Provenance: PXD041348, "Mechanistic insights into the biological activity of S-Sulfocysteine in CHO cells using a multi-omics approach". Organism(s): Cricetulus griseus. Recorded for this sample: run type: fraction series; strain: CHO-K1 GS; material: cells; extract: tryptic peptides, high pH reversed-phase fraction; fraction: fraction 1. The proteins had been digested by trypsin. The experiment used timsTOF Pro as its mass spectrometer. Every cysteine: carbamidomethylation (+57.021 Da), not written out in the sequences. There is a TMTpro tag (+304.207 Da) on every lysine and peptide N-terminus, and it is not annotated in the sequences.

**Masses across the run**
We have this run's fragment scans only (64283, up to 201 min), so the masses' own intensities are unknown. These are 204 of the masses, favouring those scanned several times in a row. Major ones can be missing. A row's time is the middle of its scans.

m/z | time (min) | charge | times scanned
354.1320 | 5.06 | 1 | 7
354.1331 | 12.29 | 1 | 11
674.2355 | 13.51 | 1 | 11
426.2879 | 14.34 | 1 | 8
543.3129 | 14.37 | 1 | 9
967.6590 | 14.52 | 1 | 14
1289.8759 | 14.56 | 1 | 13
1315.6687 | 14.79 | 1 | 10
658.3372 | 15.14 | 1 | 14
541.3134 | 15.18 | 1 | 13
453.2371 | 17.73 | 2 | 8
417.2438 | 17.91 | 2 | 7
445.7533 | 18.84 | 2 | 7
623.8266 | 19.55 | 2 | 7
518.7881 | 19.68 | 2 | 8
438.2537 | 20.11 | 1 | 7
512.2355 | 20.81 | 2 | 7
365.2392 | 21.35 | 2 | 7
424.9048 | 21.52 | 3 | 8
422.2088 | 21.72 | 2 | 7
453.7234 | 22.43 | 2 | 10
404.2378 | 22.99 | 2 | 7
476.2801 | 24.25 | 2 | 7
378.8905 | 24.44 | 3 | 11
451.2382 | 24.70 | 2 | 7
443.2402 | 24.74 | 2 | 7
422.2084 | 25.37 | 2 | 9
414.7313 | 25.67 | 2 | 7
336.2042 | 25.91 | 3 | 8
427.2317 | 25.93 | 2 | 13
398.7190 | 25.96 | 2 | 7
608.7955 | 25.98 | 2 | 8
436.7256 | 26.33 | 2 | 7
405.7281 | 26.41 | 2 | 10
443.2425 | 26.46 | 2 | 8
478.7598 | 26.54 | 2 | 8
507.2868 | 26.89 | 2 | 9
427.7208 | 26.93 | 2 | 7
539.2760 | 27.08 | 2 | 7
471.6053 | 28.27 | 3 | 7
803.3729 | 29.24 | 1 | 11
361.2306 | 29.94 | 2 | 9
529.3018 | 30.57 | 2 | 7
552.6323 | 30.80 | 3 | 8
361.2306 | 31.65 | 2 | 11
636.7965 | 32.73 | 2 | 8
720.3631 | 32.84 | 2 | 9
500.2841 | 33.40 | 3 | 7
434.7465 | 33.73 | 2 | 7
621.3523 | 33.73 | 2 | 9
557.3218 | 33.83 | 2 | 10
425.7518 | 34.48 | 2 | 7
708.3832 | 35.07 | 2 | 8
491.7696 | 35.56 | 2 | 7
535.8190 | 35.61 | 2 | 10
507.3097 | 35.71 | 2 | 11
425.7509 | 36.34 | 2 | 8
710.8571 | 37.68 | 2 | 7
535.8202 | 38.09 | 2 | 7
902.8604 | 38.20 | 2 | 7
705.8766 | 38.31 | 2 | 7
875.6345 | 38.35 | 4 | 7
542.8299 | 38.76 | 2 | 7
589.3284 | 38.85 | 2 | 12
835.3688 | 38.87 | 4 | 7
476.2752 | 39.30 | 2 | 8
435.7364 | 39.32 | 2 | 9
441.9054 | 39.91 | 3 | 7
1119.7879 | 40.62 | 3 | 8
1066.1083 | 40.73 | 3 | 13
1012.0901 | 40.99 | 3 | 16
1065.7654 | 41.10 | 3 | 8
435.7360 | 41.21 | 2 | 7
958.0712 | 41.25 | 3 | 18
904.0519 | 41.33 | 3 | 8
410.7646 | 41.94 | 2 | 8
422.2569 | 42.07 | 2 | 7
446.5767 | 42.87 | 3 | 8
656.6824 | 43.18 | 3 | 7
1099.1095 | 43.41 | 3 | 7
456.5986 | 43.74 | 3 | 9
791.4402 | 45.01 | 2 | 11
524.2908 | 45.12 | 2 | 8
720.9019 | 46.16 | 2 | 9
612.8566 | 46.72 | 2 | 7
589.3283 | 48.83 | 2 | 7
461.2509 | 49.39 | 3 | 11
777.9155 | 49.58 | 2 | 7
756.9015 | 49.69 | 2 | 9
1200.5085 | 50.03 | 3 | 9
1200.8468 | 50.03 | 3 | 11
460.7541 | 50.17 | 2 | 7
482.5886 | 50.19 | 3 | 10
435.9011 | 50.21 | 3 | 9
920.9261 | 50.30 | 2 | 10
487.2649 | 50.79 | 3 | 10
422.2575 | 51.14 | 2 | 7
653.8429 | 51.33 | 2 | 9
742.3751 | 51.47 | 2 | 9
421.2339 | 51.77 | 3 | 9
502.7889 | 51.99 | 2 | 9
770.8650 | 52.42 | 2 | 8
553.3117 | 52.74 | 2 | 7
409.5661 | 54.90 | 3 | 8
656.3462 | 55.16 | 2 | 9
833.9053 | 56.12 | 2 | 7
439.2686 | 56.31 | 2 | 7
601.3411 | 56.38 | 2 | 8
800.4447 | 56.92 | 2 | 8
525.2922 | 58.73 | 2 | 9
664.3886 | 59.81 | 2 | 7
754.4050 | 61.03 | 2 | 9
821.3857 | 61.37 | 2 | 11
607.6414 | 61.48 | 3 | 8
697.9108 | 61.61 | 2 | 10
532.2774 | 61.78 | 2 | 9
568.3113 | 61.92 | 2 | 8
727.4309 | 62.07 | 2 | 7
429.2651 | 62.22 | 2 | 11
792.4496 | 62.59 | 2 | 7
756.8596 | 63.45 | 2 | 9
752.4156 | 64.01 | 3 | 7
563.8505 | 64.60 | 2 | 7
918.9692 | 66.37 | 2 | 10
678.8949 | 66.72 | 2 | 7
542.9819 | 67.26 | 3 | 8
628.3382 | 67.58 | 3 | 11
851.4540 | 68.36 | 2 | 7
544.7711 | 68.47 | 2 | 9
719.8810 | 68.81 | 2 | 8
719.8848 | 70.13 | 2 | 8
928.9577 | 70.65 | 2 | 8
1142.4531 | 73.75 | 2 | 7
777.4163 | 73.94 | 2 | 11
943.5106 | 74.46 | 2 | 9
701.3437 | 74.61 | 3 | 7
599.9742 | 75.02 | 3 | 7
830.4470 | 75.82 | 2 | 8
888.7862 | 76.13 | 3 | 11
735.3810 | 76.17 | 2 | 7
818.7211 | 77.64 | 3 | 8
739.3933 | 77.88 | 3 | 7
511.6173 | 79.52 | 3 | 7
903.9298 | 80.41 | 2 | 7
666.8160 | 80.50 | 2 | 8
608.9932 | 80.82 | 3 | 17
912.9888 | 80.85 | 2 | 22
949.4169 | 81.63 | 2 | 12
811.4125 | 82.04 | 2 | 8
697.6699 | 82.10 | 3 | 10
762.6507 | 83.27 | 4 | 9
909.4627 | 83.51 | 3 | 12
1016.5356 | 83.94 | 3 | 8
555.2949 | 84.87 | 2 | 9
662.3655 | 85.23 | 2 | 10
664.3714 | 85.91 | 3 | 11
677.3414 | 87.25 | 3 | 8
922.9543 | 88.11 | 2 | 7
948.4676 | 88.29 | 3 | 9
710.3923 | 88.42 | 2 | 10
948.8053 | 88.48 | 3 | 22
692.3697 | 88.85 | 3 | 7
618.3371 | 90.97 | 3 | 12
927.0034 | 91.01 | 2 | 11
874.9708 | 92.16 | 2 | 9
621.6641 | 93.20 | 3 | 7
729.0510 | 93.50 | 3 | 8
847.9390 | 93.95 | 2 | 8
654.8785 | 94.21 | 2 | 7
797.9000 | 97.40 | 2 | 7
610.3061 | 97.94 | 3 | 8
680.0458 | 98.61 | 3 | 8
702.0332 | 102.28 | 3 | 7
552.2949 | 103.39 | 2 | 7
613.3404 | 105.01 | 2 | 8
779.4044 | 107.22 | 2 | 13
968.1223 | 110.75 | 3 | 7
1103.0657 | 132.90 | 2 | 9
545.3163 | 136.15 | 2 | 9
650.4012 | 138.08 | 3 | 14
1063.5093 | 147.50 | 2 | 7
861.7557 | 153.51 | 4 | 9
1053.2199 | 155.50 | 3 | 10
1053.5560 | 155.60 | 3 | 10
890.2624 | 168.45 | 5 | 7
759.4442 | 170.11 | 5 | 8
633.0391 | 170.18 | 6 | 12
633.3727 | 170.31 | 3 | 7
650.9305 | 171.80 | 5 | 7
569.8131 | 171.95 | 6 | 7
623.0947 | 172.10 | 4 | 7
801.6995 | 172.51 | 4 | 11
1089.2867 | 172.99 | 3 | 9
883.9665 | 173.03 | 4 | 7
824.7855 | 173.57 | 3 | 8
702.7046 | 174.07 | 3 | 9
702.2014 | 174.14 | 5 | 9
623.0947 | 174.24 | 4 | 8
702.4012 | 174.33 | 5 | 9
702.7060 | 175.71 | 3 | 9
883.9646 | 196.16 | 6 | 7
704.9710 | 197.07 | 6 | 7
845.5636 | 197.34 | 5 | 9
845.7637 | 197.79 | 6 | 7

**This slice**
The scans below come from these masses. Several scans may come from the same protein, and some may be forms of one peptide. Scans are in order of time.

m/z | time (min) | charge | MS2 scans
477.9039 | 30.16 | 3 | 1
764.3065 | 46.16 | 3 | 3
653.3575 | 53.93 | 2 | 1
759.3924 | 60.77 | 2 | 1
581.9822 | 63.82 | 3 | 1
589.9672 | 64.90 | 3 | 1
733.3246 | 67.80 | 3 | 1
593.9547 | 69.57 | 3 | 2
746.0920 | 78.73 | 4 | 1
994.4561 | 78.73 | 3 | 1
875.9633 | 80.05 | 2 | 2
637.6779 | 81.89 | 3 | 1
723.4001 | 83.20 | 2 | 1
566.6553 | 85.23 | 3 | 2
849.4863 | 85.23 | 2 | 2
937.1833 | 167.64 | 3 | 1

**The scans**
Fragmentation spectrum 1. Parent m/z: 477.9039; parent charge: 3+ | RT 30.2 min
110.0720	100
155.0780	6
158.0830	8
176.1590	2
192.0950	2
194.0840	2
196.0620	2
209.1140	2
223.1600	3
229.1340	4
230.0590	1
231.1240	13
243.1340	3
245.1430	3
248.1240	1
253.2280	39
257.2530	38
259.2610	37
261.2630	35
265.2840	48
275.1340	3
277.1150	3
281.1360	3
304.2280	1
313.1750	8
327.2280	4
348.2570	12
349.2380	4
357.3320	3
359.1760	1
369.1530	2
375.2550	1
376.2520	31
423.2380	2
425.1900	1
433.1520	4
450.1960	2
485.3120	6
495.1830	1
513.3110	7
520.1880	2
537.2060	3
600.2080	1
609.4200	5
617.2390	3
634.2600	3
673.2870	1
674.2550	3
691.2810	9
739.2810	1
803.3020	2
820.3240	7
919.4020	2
Ion assignments: H immonium at 110.07, a1 at 348.26, b1 at 376.25, y3-NH3 at 433.15, a2 at 485.31, b2 at 513.31, y4-NH3 at 520.19, y4 at 537.21, y5-NH3 at 617.24, y5 at 634.26, y6-NH3 at 674.26, y6 at 691.28, y7-NH3 at 803.30, y7 at 820.32, y8 at 919.40
Potential peptides:
  AHVEGPSCDR 99%
Source protein: Laminin subunit alpha-5 (Lama5, G3HGW6)

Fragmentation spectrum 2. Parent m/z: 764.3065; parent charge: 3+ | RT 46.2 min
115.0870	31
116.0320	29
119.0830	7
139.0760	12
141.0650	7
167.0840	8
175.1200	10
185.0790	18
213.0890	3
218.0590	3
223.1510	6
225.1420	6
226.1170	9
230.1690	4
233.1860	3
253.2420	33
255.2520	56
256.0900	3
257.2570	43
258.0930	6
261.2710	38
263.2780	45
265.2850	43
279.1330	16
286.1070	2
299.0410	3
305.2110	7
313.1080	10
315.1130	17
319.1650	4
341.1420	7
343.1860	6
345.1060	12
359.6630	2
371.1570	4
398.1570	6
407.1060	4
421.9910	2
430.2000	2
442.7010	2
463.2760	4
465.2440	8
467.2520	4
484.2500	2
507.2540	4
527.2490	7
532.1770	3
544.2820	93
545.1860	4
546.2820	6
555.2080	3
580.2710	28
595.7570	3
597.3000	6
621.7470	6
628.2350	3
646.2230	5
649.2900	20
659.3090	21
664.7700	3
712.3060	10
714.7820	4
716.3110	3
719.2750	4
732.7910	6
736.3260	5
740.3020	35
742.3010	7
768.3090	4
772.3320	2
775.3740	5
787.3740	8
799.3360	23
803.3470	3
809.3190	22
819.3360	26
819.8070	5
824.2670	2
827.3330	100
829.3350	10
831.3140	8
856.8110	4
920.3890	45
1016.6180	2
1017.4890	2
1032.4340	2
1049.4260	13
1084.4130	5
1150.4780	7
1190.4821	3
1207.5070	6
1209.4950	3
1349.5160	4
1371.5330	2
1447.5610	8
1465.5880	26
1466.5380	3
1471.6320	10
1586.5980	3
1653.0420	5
Ion assignments: y1 at 175.12, intact tag at 305.21, internal PCG at 315.11, internal DPQ at 341.14, y4-NH3 at 430.20, b1 at 465.24, y5-NH3 at 527.25, y5 at 544.28, b2 at 580.27, y6 at 659.31, a3 at 712.31, y13++ at 732.79, b3 at 740.30, a4 at 799.34, b4-H2O at 809.32, y7 at 819.34, b4 at 827.33, y8 at 920.39, y9 at 1049.43, b6 at 1084.41, y10 at 1150.48, y11-NH3 at 1190.48, y11 at 1207.51, y12-H2O at 1349.52, b9 at 1371.53, y13-NH3 at 1447.56
Potential peptides:
  CDCSPCGTETCDPQSGR 99%
Source protein: Laminin subunit alpha-5 (Lama5, G3HGW6)

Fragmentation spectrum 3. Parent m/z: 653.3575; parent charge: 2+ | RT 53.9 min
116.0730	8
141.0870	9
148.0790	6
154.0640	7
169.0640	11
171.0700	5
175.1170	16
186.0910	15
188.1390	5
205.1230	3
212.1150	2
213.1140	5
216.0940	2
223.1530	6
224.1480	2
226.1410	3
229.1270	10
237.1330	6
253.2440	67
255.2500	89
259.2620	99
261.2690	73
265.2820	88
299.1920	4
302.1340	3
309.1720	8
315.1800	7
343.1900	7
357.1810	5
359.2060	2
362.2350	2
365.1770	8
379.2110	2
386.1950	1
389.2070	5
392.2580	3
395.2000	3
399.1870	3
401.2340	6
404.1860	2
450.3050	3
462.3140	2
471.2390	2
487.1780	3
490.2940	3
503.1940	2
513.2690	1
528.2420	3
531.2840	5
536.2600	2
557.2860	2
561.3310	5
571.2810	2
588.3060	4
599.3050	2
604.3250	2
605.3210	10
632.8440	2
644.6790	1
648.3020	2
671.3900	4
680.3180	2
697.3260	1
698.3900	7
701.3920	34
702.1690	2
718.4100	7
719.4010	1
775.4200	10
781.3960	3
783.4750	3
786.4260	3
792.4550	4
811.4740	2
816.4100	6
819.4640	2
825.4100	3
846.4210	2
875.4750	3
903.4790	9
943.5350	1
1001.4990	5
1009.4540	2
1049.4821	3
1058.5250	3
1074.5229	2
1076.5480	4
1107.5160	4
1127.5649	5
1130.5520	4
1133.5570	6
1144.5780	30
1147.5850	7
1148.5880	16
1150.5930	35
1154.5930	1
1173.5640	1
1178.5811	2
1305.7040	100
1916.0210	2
Ion assignments: y1 at 175.12, b1 at 362.24, y3-NH3 at 386.20, b2 at 490.29, y4-H2O at 513.27, y4 at 531.28, y5-NH3 at 571.28, y5 at 588.31, b3 at 605.32, y6 at 701.39, b4 at 718.41, b5 at 775.42, y7 at 816.41, b6 at 903.48, precursor at 1305.70
Potential peptides:
  GQDLGQVER 90%
Source protein: Laminin subunit alpha-5 (Lama5, G3HGW6)

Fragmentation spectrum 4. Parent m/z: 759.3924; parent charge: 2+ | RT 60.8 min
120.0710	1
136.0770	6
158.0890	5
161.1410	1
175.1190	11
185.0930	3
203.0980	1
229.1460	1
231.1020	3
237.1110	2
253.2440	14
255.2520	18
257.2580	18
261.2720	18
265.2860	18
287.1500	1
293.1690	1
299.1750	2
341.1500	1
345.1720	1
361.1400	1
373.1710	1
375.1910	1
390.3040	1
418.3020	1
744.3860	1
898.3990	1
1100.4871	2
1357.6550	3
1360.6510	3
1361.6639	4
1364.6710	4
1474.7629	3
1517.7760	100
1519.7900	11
Ion assignments: Y immonium at 136.08, y1 at 175.12, a1 at 390.30, b1 at 418.30, y7 at 898.40, y9 at 1100.49, precursor at 1517.78
Potential peptides:
  ITTTSQEYDR 90%
Source protein: Cyclin-G-associated kinase (Gak, A0A8C2MB66)

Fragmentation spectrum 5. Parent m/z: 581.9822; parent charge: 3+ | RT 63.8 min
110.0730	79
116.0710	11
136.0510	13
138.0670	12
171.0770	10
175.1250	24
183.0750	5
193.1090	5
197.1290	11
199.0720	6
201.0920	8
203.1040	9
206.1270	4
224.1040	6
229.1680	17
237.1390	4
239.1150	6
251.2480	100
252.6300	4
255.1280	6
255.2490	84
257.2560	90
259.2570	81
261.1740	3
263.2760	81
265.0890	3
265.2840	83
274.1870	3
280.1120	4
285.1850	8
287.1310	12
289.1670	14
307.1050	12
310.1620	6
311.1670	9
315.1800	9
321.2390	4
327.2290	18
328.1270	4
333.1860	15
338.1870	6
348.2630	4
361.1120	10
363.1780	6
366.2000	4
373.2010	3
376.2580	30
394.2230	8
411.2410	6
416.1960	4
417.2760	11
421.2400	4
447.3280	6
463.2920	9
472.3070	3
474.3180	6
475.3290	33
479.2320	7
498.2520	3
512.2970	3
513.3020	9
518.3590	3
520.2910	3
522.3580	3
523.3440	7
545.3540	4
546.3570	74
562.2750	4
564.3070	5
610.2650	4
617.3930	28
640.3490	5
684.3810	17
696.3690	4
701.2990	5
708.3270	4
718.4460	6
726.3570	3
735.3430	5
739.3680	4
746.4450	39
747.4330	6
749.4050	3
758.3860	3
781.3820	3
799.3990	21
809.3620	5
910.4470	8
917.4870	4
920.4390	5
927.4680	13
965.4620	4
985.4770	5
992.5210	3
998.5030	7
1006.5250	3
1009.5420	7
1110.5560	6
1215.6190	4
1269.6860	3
Ion assignments: H immonium at 110.07, y3++ at 206.13, y2 at 274.19, a1 at 348.26, b1 at 376.26, y3-NH3 at 394.22, y3 at 411.24, a2 at 447.33, b2 at 475.33, y4 at 512.30, a3 at 518.36, b3 at 546.36, b4 at 617.39, y6 at 684.38, a5 at 718.45, b5 at 746.45, y7-H2O at 781.38, y7 at 799.40, y8-NH3 at 910.45, y8 at 927.47, y9 at 998.50, b10-NH3 at 1215.62
Potential peptides:
  AVAAEAQDTATHVR 99%
Source protein: Laminin subunit alpha-5 (Lama5, G3HGW6)

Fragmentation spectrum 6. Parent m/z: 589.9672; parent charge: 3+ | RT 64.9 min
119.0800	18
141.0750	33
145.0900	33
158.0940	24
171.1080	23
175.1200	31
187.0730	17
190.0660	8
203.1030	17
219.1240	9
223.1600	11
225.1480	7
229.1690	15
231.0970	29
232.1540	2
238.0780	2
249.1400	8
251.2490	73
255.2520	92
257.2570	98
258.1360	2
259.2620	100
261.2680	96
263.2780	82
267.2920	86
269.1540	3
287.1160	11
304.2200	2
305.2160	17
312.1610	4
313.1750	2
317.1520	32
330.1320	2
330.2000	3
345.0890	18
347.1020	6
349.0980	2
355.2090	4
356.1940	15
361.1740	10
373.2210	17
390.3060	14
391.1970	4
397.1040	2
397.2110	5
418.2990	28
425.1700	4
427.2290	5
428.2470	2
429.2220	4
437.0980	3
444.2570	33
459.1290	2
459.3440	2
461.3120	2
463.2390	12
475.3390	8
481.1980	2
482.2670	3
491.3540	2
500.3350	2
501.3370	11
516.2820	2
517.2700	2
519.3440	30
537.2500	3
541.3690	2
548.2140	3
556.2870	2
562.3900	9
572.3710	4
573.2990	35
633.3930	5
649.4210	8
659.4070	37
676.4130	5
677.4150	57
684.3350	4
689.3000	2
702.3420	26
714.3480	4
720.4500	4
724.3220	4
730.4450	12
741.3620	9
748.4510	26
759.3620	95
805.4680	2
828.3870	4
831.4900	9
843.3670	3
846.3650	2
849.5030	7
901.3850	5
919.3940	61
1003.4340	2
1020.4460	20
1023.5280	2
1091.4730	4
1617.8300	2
Ion assignments: y1-NH3 at 158.09, y1 at 175.12, intact tag at 305.22, internal EEA at 330.13, internal CGE at 347.10, y3-H2O at 355.21, y3-NH3 at 356.19, y3 at 373.22, a1 at 390.31, b1 at 418.30, y4-NH3 at 427.23, y4 at 444.26, a2 at 491.35, b2-H2O at 501.34, b2 at 519.34, a3 at 562.39, b3-H2O at 572.37, y5 at 573.30, a4 at 649.42, b4-H2O at 659.41, b4 at 677.42, y6-H2O at 684.34, y6 at 702.34, b5-H2O at 730.45, y7-H2O at 741.36, b5 at 748.45, y7 at 759.36, b6-H2O at 831.49, b6 at 849.50, y8-H2O at 901.39, y8 at 919.39, y9 at 1020.45, y10 at 1091.47
Potential peptides:
  ITASATCGEEAPTR 99%
Source protein: Laminin subunit alpha-5 (Lama5, G3HGW6)

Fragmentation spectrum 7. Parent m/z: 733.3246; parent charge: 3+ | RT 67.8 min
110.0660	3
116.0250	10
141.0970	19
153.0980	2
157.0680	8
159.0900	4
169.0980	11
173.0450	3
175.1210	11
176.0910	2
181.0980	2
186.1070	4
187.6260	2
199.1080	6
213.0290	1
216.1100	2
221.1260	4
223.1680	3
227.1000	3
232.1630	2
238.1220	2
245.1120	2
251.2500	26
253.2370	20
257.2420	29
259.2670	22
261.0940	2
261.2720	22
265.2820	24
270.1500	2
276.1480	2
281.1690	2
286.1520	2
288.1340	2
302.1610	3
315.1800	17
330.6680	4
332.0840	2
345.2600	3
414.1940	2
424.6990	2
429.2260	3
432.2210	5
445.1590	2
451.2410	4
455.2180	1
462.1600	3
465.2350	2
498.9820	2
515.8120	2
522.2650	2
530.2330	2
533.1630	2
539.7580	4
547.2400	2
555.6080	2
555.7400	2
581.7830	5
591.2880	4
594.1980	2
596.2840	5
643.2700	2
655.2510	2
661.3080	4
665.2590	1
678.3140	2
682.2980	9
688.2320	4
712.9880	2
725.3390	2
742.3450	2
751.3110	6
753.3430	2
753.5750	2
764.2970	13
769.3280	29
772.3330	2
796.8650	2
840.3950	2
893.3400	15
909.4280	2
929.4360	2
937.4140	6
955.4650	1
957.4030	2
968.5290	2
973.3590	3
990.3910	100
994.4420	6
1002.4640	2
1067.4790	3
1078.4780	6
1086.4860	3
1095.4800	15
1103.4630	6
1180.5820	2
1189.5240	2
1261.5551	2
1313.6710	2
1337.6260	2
Ion assignments: y1 at 175.12, y3-NH3 at 286.15, y4 at 432.22, b2 at 522.27, y5 at 547.24, b3 at 682.30, b4-H2O at 751.31, y7 at 764.30, b4 at 769.33, y8 at 893.34, a6 at 909.43, b6 at 937.41, y9-NH3 at 973.36, y9 at 990.39, b7 at 994.44, b8 at 1095.48, y10 at 1103.46, y12 at 1261.56
Potential peptides:
  CGCSPAGTLPEGCDEAGR 99%
Source protein: Laminin subunit alpha-5 (Lama5, G3HGW6)

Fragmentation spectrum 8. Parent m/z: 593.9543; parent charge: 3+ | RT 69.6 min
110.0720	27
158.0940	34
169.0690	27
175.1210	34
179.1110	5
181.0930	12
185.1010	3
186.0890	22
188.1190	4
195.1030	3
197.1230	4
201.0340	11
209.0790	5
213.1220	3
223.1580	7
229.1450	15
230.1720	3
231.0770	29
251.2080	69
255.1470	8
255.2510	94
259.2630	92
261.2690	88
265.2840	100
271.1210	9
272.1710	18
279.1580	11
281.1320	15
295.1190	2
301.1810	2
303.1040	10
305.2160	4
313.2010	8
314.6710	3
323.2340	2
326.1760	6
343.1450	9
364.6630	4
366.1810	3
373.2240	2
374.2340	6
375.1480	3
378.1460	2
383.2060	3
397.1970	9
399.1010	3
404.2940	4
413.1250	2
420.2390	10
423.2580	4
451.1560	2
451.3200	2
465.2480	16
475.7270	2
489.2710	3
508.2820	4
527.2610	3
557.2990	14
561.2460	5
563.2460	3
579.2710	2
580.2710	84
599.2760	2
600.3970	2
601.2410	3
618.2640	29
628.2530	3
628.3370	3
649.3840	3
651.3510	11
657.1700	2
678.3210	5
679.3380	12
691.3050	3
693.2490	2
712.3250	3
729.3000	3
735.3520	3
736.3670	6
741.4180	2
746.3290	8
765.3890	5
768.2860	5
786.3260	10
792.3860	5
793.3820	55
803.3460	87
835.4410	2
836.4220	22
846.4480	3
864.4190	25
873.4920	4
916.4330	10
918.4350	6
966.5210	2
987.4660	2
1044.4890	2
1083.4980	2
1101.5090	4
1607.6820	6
Ion assignments: y1-NH3 at 158.09, y1 at 175.12, internal GGA at 186.09, y2-NH3 at 255.15, y2 at 272.17, intact tag at 305.22, y6-H2O++ at 364.66, y3-H2O at 383.21, b1 at 465.25, y4 at 561.25, b2 at 580.27, y5-NH3 at 601.24, y5 at 618.26, a3 at 651.35, b3 at 679.34, y6-NH3 at 729.30, b4 at 736.37, y6 at 746.33, a5 at 765.39, y7-NH3 at 786.33, b5 at 793.38, y7 at 803.35, a6 at 836.42, b6 at 864.42, y8 at 916.43, y9 at 987.47, y10 at 1044.49, y11-H2O at 1083.50, y11 at 1101.51
Potential peptides:
  CDVGGALGQGCEPR 99%
Source protein: Laminin subunit alpha-5 (Lama5, G3HGW6)

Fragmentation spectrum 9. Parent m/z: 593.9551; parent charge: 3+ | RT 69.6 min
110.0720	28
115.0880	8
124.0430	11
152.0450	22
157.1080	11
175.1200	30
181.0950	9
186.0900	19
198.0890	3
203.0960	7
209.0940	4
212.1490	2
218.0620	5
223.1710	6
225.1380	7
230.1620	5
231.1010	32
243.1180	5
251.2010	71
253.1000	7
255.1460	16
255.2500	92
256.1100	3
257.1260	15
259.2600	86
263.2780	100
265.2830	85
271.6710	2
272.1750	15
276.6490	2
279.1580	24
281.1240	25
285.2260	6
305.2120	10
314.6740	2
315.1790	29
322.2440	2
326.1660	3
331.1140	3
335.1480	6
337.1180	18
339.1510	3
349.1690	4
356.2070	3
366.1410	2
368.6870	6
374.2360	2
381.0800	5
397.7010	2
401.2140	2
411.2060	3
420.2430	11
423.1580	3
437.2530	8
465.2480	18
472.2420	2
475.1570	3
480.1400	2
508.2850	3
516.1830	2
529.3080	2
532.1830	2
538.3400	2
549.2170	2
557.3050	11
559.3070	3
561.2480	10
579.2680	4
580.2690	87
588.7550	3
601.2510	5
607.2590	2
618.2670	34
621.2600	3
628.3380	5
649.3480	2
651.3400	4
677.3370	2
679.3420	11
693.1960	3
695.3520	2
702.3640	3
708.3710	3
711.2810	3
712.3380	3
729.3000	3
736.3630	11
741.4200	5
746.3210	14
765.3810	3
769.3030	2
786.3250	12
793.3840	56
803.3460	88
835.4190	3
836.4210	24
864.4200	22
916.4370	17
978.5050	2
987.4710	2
The same precursor as scan 8 and at about the same time. Recurring here: scan 8's y1, y2, y4, y5, y6, y7, y8 and y9.
Ion assignments: y1-H2O at 157.11, y1 at 175.12, y2-NH3 at 255.15, y2 at 272.18, y4++ at 281.12, intact tag at 305.21, y3 at 401.21, a1 at 437.25, b1 at 465.25, y4 at 561.25, b2 at 580.27, y5-NH3 at 601.25, y5 at 618.27, a3 at 651.34, b3 at 679.34, a4 at 708.37, y6-NH3 at 729.30, b4 at 736.36, y6 at 746.32, y7-NH3 at 786.33, b5 at 793.38, y7 at 803.35, a6 at 836.42, b6 at 864.42, y8 at 916.44, y9 at 987.47
Potential peptides:
  CDVGGALGQGCEPR 99%
Source protein: Laminin subunit alpha-5 (Lama5, G3HGW6)

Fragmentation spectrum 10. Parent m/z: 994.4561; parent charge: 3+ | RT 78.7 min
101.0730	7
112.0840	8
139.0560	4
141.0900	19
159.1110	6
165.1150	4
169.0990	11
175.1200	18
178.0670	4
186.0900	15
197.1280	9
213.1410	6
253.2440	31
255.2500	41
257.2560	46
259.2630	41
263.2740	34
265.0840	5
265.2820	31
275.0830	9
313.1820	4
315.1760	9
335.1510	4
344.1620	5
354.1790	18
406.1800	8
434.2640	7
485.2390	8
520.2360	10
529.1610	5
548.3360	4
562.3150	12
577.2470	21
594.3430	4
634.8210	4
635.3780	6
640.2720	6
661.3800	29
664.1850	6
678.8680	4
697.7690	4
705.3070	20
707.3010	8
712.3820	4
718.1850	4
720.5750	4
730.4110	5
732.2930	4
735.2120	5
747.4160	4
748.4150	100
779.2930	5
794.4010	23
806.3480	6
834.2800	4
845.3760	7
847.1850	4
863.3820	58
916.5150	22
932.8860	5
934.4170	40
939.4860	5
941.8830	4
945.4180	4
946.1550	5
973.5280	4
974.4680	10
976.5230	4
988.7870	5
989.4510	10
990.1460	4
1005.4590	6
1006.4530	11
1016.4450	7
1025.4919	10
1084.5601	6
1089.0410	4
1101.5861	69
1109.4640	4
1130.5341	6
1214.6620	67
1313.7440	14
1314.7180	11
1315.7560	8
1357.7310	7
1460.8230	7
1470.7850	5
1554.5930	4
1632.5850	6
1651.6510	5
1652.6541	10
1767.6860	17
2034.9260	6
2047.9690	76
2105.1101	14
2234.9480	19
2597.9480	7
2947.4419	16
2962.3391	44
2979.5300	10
Ion assignments: internal PA at 169.10, y1 at 175.12, internal NC at 275.08, y2 at 335.15, internal PAGQ at 354.18, y3 at 406.18, b1 at 434.26, y4 at 520.24, b2 at 562.32, y5 at 577.25, y12++ at 640.27, b3 at 661.38, y13++ at 697.77, y6 at 705.31, b4-H2O at 730.41, b4 at 748.42, y7 at 806.35, y8-H2O at 845.38, y8 at 863.38, b6 at 916.52, y9 at 934.42, b7 at 973.53, precursor-NH3+++ at 988.79, y10 at 1005.46, b8-NH3 at 1084.56, b8 at 1101.59, b9 at 1214.66, b10 at 1313.74, y14 at 1554.59, y16 at 1767.69, b16 at 2047.97
Potential peptides:
  EQVSPAGQIVNCDCNAAGTQGNACR 99%
Source protein: Laminin subunit alpha-5 (Lama5, G3HGW6)

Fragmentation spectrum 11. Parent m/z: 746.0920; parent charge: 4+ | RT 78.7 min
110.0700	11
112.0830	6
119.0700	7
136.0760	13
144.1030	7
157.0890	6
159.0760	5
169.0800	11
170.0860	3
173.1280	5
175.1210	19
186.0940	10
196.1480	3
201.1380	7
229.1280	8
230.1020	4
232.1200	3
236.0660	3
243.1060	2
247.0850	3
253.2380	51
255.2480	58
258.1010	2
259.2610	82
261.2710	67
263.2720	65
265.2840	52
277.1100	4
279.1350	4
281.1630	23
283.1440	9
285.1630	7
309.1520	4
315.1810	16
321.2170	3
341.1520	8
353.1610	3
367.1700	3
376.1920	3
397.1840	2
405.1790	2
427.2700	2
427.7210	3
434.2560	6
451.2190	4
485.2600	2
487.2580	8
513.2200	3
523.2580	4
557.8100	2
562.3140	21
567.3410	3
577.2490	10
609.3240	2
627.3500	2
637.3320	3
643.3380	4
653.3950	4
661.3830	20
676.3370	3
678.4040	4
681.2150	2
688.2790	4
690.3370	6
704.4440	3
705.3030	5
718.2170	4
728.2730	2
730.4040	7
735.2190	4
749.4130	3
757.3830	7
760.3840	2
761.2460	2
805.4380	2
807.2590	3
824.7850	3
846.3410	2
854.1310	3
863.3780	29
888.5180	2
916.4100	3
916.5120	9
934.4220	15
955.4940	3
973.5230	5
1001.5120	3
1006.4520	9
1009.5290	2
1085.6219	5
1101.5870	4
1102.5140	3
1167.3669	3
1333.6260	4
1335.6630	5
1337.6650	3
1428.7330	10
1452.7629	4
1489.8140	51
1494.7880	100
Same neutral mass as scan 10, at another charge and at about the same time. Shared peaks include scan 10's b6, b7, b8, y1, y5, y6, y8 and y9.
Ion assignments: y1 at 175.12, y6++ at 353.16, b1 at 434.26, b2 at 562.31, y5 at 577.25, b3 at 661.38, y6-NH3 at 688.28, y6 at 705.30, b4-H2O at 730.40, y8-NH3 at 846.34, y8 at 863.38, y9-H2O at 916.41, b6 at 916.51, y9 at 934.42, b7 at 973.52, b8 at 1101.59
Potential peptides:
  EQVSPAGQIVNCDCNAAGTQGNACR 90%
Source protein: Laminin subunit alpha-5 (Lama5, G3HGW6)

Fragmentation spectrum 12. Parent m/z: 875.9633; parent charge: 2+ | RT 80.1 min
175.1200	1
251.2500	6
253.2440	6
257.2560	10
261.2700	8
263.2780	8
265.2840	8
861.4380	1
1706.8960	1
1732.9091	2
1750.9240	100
Ion assignments: y1 at 175.12, y8 at 861.44, precursor at 1750.92
Potential peptides:
  AGQLTDNTEATLGR 60%
Source protein: Laminin subunit alpha-5 (Lama5, G3HGW6), if the peptide is right

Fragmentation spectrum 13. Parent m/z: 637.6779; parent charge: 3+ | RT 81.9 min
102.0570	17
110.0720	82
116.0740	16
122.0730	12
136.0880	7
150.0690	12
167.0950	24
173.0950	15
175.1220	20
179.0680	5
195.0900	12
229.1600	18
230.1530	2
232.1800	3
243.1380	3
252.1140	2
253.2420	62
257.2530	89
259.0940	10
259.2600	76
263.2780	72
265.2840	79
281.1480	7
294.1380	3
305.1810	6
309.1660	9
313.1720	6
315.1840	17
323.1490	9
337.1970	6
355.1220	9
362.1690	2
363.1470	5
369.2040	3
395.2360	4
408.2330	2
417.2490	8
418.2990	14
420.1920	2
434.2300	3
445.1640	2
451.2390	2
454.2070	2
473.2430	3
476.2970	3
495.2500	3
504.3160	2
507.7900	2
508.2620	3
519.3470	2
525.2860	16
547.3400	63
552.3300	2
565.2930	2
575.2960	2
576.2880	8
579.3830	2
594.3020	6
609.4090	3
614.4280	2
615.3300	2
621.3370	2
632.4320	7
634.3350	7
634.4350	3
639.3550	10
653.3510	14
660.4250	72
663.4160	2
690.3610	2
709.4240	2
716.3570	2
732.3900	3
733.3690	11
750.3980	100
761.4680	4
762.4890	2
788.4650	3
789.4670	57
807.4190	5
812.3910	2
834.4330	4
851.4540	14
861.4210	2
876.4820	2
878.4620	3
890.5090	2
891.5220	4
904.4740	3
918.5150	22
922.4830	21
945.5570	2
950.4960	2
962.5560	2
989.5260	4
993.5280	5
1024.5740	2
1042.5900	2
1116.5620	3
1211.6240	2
Ion assignments: H immonium at 110.07, y1 at 175.12, internal EE at 259.09, internal QGH at 323.15, b1 at 418.30, y4-NH3 at 451.24, y5-NH3 at 508.26, a2 at 519.35, y5 at 525.29, b2 at 547.34, internal PQGHGV at 576.29, a3 at 632.43, y6 at 653.35, b3 at 660.43, y7-NH3 at 733.37, y7 at 750.40, a4 at 761.47, b4 at 789.47, y8-NH3 at 834.43, y8 at 851.45, y9-H2O at 904.47, b5 at 918.52, y9 at 922.48, y10 at 993.53, b7-H2O at 1042.59
Potential peptides:
  LELEEAATPQGHGVR 99%
Source protein: Laminin subunit alpha-5 (Lama5, G3HGW6)

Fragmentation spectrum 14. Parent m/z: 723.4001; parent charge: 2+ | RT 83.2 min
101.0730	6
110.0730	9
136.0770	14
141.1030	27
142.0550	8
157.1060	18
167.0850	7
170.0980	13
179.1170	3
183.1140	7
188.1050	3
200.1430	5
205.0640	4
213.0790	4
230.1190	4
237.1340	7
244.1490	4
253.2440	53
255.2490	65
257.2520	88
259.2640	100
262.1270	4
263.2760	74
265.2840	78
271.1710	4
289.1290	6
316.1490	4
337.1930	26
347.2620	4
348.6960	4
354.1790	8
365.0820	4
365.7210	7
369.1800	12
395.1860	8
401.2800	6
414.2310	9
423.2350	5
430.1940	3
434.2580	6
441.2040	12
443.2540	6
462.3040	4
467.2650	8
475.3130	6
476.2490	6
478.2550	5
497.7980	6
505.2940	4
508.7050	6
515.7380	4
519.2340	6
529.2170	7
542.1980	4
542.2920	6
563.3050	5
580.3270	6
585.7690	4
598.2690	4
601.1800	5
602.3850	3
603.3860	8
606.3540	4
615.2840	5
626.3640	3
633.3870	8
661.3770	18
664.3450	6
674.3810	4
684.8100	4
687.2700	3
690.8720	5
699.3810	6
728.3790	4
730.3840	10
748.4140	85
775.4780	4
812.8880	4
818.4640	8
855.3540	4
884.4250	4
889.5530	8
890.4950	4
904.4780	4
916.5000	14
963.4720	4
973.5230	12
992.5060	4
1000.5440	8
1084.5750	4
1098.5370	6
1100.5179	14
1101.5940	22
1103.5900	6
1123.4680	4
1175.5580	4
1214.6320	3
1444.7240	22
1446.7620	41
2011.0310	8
Ion assignments: b1 at 434.26, a3 at 633.39, b3 at 661.38, b4 at 748.41, b6 at 916.50, b7 at 973.52, b8-NH3 at 1084.58, b8 at 1101.59
Potential peptides:
  EQVSPAGQIVN 30%
Source protein: Laminin subunit alpha-5 (Lama5, G3HGW6), if the peptide is right

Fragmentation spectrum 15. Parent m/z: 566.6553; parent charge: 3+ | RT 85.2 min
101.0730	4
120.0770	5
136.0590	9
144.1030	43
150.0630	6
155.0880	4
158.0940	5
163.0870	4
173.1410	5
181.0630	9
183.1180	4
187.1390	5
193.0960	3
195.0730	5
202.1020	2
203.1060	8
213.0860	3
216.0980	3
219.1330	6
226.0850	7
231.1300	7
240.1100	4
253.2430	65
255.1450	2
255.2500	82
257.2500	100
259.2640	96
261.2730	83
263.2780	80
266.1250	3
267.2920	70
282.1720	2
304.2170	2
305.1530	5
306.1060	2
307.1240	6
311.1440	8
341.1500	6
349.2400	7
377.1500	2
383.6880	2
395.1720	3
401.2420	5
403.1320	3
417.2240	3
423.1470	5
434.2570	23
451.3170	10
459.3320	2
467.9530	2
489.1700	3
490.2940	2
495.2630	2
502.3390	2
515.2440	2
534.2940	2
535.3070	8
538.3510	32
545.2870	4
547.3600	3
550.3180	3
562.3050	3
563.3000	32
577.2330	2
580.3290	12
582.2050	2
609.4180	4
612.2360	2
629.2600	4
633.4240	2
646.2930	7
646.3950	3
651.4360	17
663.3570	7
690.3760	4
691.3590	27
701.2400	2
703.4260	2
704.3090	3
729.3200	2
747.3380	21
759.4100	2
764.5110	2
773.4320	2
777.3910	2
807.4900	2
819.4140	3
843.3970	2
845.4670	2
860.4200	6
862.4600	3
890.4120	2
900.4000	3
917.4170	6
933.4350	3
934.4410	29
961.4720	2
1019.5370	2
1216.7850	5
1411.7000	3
Ion assignments: b1 at 434.26, y1 at 451.32, a2 at 535.31, y2 at 538.35, b2-H2O at 545.29, b2 at 563.30, y3-H2O at 633.42, y3 at 651.44, a3 at 663.36, b3 at 691.36, y4 at 764.51, b4 at 819.41, b5-NH3 at 917.42, b5 at 934.44
Potential peptides:
  EEQQDILSK 99%
Source protein: Cyclin-G-associated kinase (Gak, A0A8C2MB66)

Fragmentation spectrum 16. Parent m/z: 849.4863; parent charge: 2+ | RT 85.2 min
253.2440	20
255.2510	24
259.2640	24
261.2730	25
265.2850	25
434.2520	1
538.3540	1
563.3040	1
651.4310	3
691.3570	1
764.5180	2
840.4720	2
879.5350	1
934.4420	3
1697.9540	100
Same neutral mass as scan 15, in a different charge state and at about the same time. The peaks in common include that scan's b1, b2, b3, b5, y2, y3 and y4.
Ion assignments: b1 at 434.25, y2 at 538.35, b2 at 563.30, y3 at 651.43, b3 at 691.36, y4 at 764.52, precursor-H2O++ at 840.47, y5 at 879.54, b5 at 934.44, precursor at 1697.95
Potential peptides:
  EEQQDILSK 90%
Source protein: Cyclin-G-associated kinase (Gak, A0A8C2MB66)

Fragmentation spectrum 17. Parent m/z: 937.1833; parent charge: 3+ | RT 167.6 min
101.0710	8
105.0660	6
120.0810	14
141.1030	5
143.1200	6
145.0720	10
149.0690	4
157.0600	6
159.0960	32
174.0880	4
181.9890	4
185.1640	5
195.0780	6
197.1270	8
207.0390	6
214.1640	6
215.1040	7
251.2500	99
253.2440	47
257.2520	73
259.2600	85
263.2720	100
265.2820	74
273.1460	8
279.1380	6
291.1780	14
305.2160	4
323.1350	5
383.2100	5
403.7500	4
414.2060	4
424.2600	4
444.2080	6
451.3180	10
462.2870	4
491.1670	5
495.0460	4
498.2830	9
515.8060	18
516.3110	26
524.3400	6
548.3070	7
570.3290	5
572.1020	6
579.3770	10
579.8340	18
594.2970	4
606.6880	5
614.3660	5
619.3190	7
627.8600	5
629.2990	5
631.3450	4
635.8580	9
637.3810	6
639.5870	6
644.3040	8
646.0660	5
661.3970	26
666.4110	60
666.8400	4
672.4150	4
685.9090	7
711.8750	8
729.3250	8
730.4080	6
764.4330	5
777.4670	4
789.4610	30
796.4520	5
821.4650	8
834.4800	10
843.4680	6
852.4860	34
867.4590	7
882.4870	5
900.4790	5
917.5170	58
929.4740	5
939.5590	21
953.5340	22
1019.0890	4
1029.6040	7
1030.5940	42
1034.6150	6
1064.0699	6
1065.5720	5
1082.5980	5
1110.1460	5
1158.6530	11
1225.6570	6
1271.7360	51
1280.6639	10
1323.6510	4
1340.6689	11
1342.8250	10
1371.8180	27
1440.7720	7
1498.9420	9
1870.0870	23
Ion assignments: Q immonium at 101.07, intact tag at 305.22, y1 at 451.32, b2 at 548.31, y2 at 579.38, b3 at 661.40, y3 at 666.41, b4 at 789.46, y4-H2O at 834.48, y4 at 852.49, b5-NH3 at 900.48, b5 at 917.52, y5 at 953.53, b6 at 1030.59, b7 at 1158.65, y8 at 1225.66, b8 at 1271.74, y9-NH3 at 1323.65, y9 at 1340.67
Potential peptides:
  WGLQQIQLVVDGSQTWSQK 99%
Source protein: Laminin subunit alpha-5 (Lama5, G3HGW6)

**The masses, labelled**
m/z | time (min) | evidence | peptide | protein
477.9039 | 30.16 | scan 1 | AHVEGPSCDR | Lama5
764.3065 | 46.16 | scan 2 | CDCSPCGTETCDPQSGR | Lama5
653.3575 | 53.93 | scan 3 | GQDLGQVER | Lama5
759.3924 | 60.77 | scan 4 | ITTTSQEYDR | Gak
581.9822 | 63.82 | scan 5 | AVAAEAQDTATHVR | Lama5
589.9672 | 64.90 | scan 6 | ITASATCGEEAPTR | Lama5
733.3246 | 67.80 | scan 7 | CGCSPAGTLPEGCDEAGR | Lama5
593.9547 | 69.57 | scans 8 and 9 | CDVGGALGQGCEPR | Lama5
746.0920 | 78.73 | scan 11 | EQVSPAGQIVNCDCNAAGTQGNACR | Lama5
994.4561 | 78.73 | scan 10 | EQVSPAGQIVNCDCNAAGTQGNACR | Lama5
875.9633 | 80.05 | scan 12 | AGQLTDNTEATLGR (uncertain) | Lama5, if the peptide is right
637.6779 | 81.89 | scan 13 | LELEEAATPQGHGVR | Lama5
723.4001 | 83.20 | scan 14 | EQVSPAGQIVN (only a guess) | Lama5, if the peptide is right
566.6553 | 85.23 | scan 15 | EEQQDILSK | Gak
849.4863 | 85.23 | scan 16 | EEQQDILSK | Gak
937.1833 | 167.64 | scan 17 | WGLQQIQLVVDGSQTWSQK | Lama5

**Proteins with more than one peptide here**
- Scans 1, 2, 3, 5, 6, 7, 8, 9, 10, 11, 13 and 17: 10 peptides of Laminin subunit alpha-5 (Lama5, G3HGW6). These scans cover residues 65-78, 488-512, 592-609, 753-762, 836-849, 881-895, 2025-2041, 2636-2649, 2671-2679 and 3430-3448 of its 3735 residues. Scans 12 and 14 may belong here too.
- Scans 4, 15 and 16: 2 peptides of Cyclin-G-associated kinase (Gak, A0A8C2MB66). These scans cover residues 608-617 and 740-748 of its 1307 residues.